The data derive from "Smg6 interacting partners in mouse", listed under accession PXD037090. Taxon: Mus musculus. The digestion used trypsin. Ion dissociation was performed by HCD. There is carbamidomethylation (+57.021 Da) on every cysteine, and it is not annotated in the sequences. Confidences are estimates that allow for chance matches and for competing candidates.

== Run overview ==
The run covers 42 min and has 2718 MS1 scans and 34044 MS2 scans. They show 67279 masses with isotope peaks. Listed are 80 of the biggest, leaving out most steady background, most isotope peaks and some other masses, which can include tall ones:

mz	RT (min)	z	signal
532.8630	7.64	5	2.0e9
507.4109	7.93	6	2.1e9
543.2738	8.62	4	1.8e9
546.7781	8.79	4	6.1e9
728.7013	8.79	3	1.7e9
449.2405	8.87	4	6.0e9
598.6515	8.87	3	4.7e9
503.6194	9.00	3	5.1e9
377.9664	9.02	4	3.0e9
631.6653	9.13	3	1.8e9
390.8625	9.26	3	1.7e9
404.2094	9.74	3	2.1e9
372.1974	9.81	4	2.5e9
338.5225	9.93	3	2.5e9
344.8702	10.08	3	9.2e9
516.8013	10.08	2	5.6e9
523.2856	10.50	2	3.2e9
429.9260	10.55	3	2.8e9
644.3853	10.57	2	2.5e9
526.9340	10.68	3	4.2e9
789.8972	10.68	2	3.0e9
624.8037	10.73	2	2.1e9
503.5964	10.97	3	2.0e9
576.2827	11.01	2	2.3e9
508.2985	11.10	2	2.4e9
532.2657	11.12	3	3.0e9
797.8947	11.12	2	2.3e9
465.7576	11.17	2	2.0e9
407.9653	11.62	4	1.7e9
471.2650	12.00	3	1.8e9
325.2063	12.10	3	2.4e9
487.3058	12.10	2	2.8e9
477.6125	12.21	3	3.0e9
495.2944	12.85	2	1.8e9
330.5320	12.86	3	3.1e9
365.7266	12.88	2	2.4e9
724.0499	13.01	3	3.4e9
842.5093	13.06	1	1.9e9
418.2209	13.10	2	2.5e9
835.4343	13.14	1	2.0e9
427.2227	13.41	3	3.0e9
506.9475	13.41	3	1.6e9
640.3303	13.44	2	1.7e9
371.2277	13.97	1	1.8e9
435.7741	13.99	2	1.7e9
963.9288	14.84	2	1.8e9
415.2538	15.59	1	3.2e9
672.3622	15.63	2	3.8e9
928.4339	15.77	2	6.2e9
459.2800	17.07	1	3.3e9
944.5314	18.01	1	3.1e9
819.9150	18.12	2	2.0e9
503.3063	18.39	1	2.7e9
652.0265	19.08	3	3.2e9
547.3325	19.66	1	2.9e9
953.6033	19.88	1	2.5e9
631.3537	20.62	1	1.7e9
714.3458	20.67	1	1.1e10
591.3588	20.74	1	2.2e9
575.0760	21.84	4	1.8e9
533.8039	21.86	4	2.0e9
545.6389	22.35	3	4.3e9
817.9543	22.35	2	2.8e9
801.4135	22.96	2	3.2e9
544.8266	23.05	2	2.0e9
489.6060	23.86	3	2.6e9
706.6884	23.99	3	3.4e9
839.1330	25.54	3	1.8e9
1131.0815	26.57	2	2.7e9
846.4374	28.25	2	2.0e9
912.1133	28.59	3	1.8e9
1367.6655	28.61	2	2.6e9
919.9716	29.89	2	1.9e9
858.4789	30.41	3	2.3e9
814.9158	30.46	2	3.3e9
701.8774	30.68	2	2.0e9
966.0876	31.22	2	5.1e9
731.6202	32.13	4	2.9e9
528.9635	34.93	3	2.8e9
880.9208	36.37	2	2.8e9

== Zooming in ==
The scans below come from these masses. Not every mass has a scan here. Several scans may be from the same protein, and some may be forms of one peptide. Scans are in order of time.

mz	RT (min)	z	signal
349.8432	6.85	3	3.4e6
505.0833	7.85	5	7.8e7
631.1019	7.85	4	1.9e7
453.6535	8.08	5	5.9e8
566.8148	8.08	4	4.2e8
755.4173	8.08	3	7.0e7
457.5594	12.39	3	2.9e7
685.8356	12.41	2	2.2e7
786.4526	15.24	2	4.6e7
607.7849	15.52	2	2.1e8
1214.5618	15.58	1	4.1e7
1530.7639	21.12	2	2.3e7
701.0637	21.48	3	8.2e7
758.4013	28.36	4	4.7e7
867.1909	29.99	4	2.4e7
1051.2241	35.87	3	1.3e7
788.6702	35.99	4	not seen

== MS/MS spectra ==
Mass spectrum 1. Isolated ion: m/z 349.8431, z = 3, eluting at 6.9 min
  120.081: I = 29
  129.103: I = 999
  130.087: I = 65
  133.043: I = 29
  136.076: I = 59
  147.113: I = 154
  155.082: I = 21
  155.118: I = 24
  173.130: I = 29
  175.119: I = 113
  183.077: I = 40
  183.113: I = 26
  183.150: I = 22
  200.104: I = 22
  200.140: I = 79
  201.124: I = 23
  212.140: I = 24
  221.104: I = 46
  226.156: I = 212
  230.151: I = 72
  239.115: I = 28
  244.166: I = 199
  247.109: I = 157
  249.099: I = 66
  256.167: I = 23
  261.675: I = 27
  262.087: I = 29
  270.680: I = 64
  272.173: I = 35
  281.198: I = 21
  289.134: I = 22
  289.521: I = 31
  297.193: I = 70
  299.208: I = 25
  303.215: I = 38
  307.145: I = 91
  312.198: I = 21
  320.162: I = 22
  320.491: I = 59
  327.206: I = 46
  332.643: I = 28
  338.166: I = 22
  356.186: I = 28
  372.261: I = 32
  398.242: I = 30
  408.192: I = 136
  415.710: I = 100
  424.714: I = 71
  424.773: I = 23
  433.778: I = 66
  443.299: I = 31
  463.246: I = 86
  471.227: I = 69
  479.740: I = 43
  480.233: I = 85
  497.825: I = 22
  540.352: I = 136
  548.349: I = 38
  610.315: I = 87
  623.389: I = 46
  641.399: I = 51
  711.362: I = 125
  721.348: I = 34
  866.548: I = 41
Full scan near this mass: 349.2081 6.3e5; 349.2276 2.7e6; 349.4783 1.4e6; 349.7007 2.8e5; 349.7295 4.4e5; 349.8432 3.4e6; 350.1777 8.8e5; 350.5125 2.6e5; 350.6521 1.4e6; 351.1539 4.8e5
Likeliest peptide: AQHTFCKR (secure, 99%)
Identified fragments: 120.081 (imm F); 133.043 (imm C(cam)); 175.119 (y1); 183.077 (b2-NH3); 200.104 (b2); 303.215 (y2); 356.186 (y5++); 415.710 (y6-H2O++); 424.714 (y6++); 463.246 (y3); 479.740 (y7-H2O++); 480.233 (y7-NH3++); 610.315 (y4); 711.362 (y5)

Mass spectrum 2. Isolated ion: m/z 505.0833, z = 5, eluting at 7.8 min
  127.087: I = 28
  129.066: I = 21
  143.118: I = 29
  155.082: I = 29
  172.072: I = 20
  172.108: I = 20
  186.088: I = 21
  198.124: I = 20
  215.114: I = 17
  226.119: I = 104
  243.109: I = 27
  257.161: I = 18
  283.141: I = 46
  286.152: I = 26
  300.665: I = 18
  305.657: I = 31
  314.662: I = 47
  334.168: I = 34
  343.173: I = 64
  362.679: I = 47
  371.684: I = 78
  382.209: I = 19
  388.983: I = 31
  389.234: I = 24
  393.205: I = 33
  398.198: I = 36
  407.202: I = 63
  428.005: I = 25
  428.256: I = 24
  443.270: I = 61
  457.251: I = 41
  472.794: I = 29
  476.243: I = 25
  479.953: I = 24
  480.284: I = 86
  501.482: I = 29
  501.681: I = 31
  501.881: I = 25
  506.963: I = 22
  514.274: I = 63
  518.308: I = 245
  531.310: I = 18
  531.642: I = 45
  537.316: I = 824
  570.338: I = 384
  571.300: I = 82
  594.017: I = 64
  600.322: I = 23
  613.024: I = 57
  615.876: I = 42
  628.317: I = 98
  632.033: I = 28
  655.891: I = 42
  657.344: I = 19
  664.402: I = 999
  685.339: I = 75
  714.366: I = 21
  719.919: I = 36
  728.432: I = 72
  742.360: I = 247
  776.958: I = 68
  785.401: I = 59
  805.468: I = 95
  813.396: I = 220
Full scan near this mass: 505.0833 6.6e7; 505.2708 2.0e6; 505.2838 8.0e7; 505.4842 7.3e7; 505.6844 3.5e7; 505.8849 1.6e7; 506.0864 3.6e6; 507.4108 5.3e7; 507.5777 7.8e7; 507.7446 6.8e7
Likeliest peptide: TRAGAGGGGGAVGPQPSAKPRPKPPPR (secure, 99%)
Identified fragments: 127.087 (int(GP-CO)); 129.066 (int(AG)); 155.082 (int(GP)); 172.072 (int(GGG)); 186.088 (int(GAG)); 198.124 (int(PQ-CO)); 226.119 (int(PQ)); 243.109 (int(GAGG)); 283.141 (int(GPQ)); 286.152 (b7++); 305.657 (b8-H2O++); 314.662 (b8++); 334.168 (b9-H2O++); 343.173 (b9++); 362.679 (b10-H2O++); 371.684 (b10++); 382.209 (int(VGPQ)); 398.198 (b11-H2O++); 407.202 (b11++); 443.270 (y12+++); 457.251 (b5); 472.794 (y8++); 476.243 (b13-H2O++); 501.482 (p-H2O^5); 501.681 (p-NH3^5); 501.881 (p-NH3^5 M+1); 514.274 (b6); 518.308 (y14+++); 537.316 (y15+++); 570.338 (y16+++); 571.300 (b7); 594.017 (y17+++); 600.322 (a8); 613.024 (y18+++); 615.876 (y11++); 628.317 (b8); 632.033 (y19+++); 655.891 (y12-NH3++); 657.344 (a9); 664.402 (y12++); 685.339 (b9); 714.366 (a10); 719.919 (y13-NH3++); 728.432 (y13++); 742.360 (b10); 776.958 (y14++); 785.401 (a11); 805.468 (y15++); 813.396 (b11)

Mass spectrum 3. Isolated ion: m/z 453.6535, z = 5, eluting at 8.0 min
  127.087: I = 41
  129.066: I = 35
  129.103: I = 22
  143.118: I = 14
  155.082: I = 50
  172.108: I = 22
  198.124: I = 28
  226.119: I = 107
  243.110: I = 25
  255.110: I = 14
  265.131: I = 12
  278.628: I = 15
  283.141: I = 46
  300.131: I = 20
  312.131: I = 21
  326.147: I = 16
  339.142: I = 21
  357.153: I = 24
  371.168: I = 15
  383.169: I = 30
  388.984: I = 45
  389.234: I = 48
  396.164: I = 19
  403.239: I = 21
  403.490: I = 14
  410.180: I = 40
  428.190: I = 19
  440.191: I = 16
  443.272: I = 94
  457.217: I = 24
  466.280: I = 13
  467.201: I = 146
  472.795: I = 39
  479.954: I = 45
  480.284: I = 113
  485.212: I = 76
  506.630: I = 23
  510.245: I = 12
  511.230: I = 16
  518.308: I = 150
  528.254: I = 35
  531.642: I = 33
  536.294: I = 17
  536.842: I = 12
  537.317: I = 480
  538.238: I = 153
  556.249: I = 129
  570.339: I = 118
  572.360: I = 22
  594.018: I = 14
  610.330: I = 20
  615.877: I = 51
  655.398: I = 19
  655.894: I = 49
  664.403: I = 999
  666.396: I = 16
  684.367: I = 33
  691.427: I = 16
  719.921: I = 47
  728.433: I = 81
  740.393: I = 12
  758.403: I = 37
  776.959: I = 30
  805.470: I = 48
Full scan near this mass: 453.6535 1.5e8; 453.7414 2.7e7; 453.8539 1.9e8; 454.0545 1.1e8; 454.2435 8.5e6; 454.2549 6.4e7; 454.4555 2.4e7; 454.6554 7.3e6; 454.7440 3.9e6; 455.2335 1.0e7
Compared with scan 2, the neutral mass is about 257.15 Da lighter. Recurring here: scan 2's y12+++, y13++, y14++, y14+++, y15++, y15+++, y16+++ and y17+++. Shifted by that mass: scan 2's b8 to 371.168 (b6 here), b9 to 428.190 (b7 here), b10 to 485.212 (b8 here), b11 to 556.249 (b9 here).
Likeliest peptide: AGAGGGGGAVGPQPSAKPRPKPPPR (secure, 99%)
Identified fragments: 127.087 (int(GP-CO)); 129.066 (b2); 155.082 (int(GP)); 172.108 (a3); 198.124 (int(PQ-CO)); 226.119 (int(PQ)); 243.110 (int(GAGG)); 283.141 (int(GPQ)); 371.168 (b6); 410.180 (b7-H2O); 428.190 (b7); 443.272 (y12+++); 457.217 (a8); 466.280 (y4); 467.201 (b8-H2O); 472.795 (y8++); 485.212 (b8); 518.308 (y14+++); 528.254 (a9); 536.842 (y9++); 537.317 (y15+++); 538.238 (b9-H2O); 556.249 (b9); 570.339 (y16+++); 572.360 (y10++); 594.018 (y17+++); 615.877 (y11++); 655.398 (y12-H2O++); 655.894 (y12-NH3++); 664.403 (y12++); 691.427 (y6); 719.921 (y13-NH3++); 728.433 (y13++); 776.959 (y14++); 805.470 (y15++)

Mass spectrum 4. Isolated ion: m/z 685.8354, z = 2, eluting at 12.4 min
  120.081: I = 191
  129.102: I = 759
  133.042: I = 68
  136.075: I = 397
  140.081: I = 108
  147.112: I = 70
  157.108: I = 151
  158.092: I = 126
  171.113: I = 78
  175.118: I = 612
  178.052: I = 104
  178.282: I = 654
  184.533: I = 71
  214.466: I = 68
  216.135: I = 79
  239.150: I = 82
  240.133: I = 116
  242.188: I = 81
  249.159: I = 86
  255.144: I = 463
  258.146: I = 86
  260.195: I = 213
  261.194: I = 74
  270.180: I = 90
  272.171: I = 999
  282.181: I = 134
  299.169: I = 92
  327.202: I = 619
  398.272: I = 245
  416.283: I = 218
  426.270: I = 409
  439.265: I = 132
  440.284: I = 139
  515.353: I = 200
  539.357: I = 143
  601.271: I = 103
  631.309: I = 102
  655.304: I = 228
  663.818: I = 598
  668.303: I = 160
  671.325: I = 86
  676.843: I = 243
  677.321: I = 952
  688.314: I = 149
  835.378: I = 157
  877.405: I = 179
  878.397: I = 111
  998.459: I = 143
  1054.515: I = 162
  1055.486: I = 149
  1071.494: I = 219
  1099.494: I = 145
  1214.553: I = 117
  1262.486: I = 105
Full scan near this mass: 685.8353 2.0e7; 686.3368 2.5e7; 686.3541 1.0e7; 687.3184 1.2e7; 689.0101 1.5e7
Likeliest peptide: RCGVQSFYTPR (secure, 99%)
Identified fragments: 120.081 (imm F); 133.042 (imm C(cam)); 136.075 (imm Y); 157.108 (y1-H2O); 158.092 (y1-NH3); 175.118 (y1); 255.144 (y2-NH3); 272.171 (y2); 677.321 (p-NH3++); 688.314 (b6); 835.378 (b7); 998.459 (b8); 1054.515 (y9); 1071.494 (a9); 1099.494 (b9); 1214.553 (y10)

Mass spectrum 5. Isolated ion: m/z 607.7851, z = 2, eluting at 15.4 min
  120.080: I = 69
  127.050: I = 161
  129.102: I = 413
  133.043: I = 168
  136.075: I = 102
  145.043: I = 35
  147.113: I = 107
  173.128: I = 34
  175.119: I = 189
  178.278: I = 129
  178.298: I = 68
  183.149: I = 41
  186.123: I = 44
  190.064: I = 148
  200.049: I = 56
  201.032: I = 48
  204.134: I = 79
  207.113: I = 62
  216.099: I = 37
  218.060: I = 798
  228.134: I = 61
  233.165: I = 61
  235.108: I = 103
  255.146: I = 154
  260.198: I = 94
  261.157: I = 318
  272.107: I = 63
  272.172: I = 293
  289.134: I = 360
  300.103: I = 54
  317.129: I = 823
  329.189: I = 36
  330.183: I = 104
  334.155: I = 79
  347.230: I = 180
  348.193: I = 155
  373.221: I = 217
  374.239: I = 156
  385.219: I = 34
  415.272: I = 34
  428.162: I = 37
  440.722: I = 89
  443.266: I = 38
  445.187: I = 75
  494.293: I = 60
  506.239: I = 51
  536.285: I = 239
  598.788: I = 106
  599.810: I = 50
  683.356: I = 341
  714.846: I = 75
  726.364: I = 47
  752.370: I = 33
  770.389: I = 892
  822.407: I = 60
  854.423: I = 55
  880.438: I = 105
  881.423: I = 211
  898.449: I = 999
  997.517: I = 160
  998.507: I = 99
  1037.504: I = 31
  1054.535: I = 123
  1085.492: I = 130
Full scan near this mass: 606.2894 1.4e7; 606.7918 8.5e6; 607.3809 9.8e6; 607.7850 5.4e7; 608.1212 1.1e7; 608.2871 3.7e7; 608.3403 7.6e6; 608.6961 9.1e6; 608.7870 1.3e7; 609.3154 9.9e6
Compared with scan 4, the neutral mass is about 156.10 Da lighter. Shared peaks include that scan's y1, y2 and y9.
Likeliest peptide: CGVQSFYTPR (secure, 99%)
Identified fragments: 120.080 (imm F); 133.043 (a1); 136.075 (imm Y); 175.119 (y1); 190.064 (a2); 200.049 (b2-H2O); 207.113 (int(SF-CO)); 216.099 (int(QS)); 218.060 (b2); 228.134 (int(VQ)); 235.108 (int(SF)); 255.146 (y2-NH3); 272.172 (y2); 289.134 (a3); 317.129 (b3); 373.221 (y3); 428.162 (b4-NH3); 440.722 (y7-H2O++); 445.187 (b4); 536.285 (y4); 598.788 (p-H2O++); 683.356 (y5); 752.370 (y6-H2O); 770.389 (y6); 880.438 (y7-H2O); 881.423 (y7-NH3); 898.449 (y7); 997.517 (y8); 1037.504 (y9-NH3); 1054.535 (y9)

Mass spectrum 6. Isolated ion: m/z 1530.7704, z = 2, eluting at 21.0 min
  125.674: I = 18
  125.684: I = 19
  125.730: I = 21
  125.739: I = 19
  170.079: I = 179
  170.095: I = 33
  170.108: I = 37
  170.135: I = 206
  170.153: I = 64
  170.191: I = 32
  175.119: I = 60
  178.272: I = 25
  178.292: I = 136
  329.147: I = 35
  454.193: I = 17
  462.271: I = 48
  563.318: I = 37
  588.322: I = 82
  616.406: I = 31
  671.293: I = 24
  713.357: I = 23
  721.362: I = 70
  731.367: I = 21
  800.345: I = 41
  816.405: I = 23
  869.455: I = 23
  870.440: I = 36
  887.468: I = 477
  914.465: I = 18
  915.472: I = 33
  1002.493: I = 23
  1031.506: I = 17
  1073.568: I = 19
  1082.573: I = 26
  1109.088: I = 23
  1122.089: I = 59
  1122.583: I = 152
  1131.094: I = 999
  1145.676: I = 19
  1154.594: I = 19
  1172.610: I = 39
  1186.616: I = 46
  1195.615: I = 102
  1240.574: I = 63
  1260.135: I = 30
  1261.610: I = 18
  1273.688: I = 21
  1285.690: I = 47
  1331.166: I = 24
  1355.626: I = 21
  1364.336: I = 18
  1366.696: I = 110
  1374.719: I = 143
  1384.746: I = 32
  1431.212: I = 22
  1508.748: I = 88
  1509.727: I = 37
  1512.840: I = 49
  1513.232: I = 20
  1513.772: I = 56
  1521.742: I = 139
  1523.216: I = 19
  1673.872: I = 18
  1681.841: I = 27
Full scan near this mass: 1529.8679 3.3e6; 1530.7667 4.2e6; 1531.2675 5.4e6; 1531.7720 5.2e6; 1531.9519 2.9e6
Likeliest peptide: AQEAAAEEPPPAVTPAASVSALDLGEQRER (probable, 90%)
Identified fragments: 175.119 (y1); 329.147 (b3); 454.193 (b5-NH3); 462.271 (int(PPPAV)); 563.318 (int(PPPAVT)); 588.322 (y4); 671.293 (b7); 800.345 (b8); 869.455 (y7-H2O); 870.440 (y7-NH3); 887.468 (y7); 1002.493 (y8); 1073.568 (y21-H2O++); 1082.573 (y21++); 1122.089 (y22-H2O++); 1122.583 (y22-NH3++); 1131.094 (y22++); 1186.616 (y10); 1195.615 (y23++); 1260.135 (y24++); 1261.610 (b13); 1331.166 (y26++); 1366.696 (y27++); 1431.212 (y28++); 1513.772 (y14-NH3); 1521.742 (p-H2O++); 1681.841 (y16-NH3)

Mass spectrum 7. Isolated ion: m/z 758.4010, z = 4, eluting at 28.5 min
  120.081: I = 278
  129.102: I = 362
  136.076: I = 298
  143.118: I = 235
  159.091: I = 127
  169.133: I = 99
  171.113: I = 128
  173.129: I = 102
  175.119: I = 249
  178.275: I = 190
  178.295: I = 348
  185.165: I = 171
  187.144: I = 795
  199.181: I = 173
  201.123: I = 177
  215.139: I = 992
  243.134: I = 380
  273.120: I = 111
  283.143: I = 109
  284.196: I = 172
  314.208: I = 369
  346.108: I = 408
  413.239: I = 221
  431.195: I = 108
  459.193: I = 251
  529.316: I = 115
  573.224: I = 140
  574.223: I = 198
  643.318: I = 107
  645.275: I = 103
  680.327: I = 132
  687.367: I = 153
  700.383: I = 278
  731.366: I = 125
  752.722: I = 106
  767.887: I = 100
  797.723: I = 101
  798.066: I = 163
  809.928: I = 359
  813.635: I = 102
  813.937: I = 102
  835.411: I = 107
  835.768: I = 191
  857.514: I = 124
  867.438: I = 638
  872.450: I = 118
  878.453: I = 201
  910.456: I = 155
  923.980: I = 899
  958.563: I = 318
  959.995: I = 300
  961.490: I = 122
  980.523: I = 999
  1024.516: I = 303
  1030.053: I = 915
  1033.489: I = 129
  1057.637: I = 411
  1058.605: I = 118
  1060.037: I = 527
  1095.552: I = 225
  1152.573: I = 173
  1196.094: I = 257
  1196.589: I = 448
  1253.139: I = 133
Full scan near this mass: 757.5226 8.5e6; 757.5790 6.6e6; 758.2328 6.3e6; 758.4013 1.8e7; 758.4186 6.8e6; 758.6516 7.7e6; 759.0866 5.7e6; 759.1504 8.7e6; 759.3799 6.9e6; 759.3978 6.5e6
Likeliest peptide: none found

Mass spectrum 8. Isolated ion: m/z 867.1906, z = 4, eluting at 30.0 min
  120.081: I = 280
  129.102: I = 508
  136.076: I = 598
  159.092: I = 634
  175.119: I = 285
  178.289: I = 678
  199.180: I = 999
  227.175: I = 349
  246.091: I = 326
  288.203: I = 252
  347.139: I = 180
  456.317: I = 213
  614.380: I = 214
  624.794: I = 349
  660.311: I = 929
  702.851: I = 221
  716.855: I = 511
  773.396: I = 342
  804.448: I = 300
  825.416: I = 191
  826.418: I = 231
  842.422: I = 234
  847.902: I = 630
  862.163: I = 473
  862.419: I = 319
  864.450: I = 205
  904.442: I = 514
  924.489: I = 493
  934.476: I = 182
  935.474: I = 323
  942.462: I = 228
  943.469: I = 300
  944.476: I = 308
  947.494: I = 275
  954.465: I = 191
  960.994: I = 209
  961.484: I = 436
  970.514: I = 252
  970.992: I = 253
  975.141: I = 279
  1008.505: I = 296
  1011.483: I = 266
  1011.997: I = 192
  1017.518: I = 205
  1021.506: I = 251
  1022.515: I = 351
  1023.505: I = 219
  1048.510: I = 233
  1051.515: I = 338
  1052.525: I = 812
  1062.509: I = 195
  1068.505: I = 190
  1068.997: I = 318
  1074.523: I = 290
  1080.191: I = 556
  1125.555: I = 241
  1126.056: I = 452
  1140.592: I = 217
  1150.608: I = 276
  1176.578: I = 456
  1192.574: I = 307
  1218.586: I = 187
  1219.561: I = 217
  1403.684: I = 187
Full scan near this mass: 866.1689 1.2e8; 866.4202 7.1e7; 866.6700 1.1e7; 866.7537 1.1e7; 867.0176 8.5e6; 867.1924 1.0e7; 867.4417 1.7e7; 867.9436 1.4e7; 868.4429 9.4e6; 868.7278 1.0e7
Likeliest peptide: IAEQMHSHSINALLIIGGFEGYHGAIMLSEAR (probable, 90%)
Identified fragments: 120.081 (imm F); 136.076 (imm Y); 175.119 (y1); 624.794 (b11++); 660.311 (b12++); 716.855 (b13++); 773.396 (b14++); 847.902 (y16++); 904.442 (y17++); 947.494 (y9); 960.994 (y18++); 1017.518 (y19++)

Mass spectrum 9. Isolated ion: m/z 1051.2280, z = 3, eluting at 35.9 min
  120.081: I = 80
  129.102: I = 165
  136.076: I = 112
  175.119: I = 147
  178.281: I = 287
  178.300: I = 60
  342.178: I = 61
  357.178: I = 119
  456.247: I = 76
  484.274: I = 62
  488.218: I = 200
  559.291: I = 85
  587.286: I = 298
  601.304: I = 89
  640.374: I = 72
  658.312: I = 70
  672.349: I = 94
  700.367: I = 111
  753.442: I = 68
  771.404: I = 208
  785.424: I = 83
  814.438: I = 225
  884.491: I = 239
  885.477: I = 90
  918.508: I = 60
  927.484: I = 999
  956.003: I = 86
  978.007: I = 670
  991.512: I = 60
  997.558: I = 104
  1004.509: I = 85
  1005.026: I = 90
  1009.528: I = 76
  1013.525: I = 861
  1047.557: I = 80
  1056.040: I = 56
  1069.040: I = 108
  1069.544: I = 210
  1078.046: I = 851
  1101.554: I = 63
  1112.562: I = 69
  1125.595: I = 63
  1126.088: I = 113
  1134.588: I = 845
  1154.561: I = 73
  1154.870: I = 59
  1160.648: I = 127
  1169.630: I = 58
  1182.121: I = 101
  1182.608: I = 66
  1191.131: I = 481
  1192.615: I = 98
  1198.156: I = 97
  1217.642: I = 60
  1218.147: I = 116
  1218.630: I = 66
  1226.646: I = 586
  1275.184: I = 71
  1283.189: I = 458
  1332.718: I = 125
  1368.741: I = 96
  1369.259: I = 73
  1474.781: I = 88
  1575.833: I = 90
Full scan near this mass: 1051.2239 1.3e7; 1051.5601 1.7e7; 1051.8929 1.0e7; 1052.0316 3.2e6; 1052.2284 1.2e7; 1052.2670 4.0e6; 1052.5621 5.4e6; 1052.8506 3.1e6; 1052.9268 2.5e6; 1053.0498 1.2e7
Likeliest peptide: MGVEAVIALLEATPETPACVVSLRGNQAVR (probable, 90%)
Identified fragments: 175.119 (y1); 357.178 (int(GVEA)); 488.218 (b5); 559.291 (a6); 587.286 (b6); 700.367 (b7); 771.404 (b8); 814.438 (y15++); 884.491 (b9); 927.484 (y17++); 978.007 (y18++); 997.558 (b10); 1004.509 (y19-H2O++); 1005.026 (y19-NH3++); 1013.525 (y19++); 1069.040 (y20-H2O++); 1069.544 (y20-NH3++); 1078.046 (y20++); 1125.595 (y21-H2O++); 1126.088 (y21-NH3++); 1134.588 (y21++); 1182.121 (y22-H2O++); 1182.608 (y22-NH3++); 1191.131 (y22++); 1217.642 (y23-H2O++); 1218.147 (y23-NH3++); 1226.646 (y23++); 1283.189 (b25++); 1332.718 (y25++)

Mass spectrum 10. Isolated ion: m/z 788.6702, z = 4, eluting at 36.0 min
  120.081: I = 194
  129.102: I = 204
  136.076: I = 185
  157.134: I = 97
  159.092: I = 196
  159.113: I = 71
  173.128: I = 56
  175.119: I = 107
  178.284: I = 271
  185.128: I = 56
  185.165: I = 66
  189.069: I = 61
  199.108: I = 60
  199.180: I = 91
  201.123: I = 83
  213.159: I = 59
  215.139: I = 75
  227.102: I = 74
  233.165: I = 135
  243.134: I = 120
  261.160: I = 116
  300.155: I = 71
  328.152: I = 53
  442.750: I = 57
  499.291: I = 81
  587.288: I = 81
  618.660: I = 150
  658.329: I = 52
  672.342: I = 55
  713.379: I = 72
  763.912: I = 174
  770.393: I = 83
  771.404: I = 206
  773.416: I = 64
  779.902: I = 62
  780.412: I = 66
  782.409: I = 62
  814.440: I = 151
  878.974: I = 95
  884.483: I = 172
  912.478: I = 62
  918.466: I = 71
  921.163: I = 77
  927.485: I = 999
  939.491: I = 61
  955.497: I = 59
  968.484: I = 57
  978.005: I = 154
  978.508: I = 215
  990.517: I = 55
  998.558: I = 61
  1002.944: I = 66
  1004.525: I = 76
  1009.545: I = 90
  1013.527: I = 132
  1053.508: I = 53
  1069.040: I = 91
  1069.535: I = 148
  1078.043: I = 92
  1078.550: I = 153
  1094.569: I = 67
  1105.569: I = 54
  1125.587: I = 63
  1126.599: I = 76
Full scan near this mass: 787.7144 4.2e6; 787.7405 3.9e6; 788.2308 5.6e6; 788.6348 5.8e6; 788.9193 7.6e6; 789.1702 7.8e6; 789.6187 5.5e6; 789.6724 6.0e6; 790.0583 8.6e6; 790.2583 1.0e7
The same neutral mass as scan 9, at another charge and at about the same time. Shared peaks include that scan's b8, b9, y1, y15++, y17++, y18++, y19++ and y20++.
Likeliest peptide: MGVEAVIALLEATPETPACVVSLRGNQAVR (probable, 90%)
Identified fragments: 157.134 (int(IA-CO)); 173.128 (int(SL-CO)); 175.119 (y1); 185.128 (int(IA)); 185.165 (int(VI-CO)); 189.069 (b2); 199.108 (int(TP)); 201.123 (int(SL)); 213.159 (int(VI)); 215.139 (int(LE-CO)); 227.102 (int(PE)); 243.134 (int(LE)); 300.155 (int(VEA)); 328.152 (int(TPE)); 587.288 (b6); 618.660 (y17+++); 763.912 (y14++); 771.404 (b8); 814.440 (y15++); 884.483 (b9); 918.466 (y17-H2O++); 927.485 (y17++); 978.005 (y18++); 978.508 (y18++ M+1); 1004.525 (y19-H2O++); 1013.527 (y19++); 1069.040 (y20-H2O++); 1069.535 (y20-NH3++); 1078.043 (y20++); 1078.550 (y20++ M+1); 1125.587 (y21-H2O++); 1126.599 (b11)

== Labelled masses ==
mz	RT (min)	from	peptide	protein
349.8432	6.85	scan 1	AQHTFCKR	Cenpv
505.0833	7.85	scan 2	TRAGAGGGGGAVGPQPSAKPRPKPPPR	Cenpv
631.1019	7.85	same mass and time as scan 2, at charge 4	TRAGAGGGGGAVGPQPSAKPRPKPPPR	Cenpv
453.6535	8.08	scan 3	AGAGGGGGAVGPQPSAKPRPKPPPR	Cenpv
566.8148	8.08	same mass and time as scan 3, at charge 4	AGAGGGGGAVGPQPSAKPRPKPPPR	Cenpv
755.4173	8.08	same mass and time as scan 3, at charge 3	AGAGGGGGAVGPQPSAKPRPKPPPR	Cenpv
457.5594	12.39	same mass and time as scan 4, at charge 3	RCGVQSFYTPR	Cenpv
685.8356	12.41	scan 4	RCGVQSFYTPR	Cenpv
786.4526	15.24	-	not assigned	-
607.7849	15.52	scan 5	CGVQSFYTPR	Cenpv
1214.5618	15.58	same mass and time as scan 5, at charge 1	CGVQSFYTPR	Cenpv
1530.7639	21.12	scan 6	AQEAAAEEPPPAVTPAASVSALDLGEQRER	Cenpv
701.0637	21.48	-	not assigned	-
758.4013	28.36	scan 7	not assigned	-
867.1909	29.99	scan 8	IAEQMHSHSINALLIIGGFEGYHGAIMLSEAR	a variant or close relative of Pfkp
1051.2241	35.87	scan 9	MGVEAVIALLEATPETPACVVSLRGNQAVR	Pfkp
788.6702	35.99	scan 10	MGVEAVIALLEATPETPACVVSLRGNQAVR	Pfkp

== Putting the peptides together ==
- Scans 1, 2, 3, 4, 5 and 6: 6 peptides of Centromere protein V (Cenpv, Q9CXS4). These scans cover residues 38-94 and 188-205 of its 252 residues.
- Scans 8, 9 and 10: 2 peptides of ATP-dependent 6-phosphofructokinase, platelet type (Pfkp, Q9WUA3) or of its close relatives.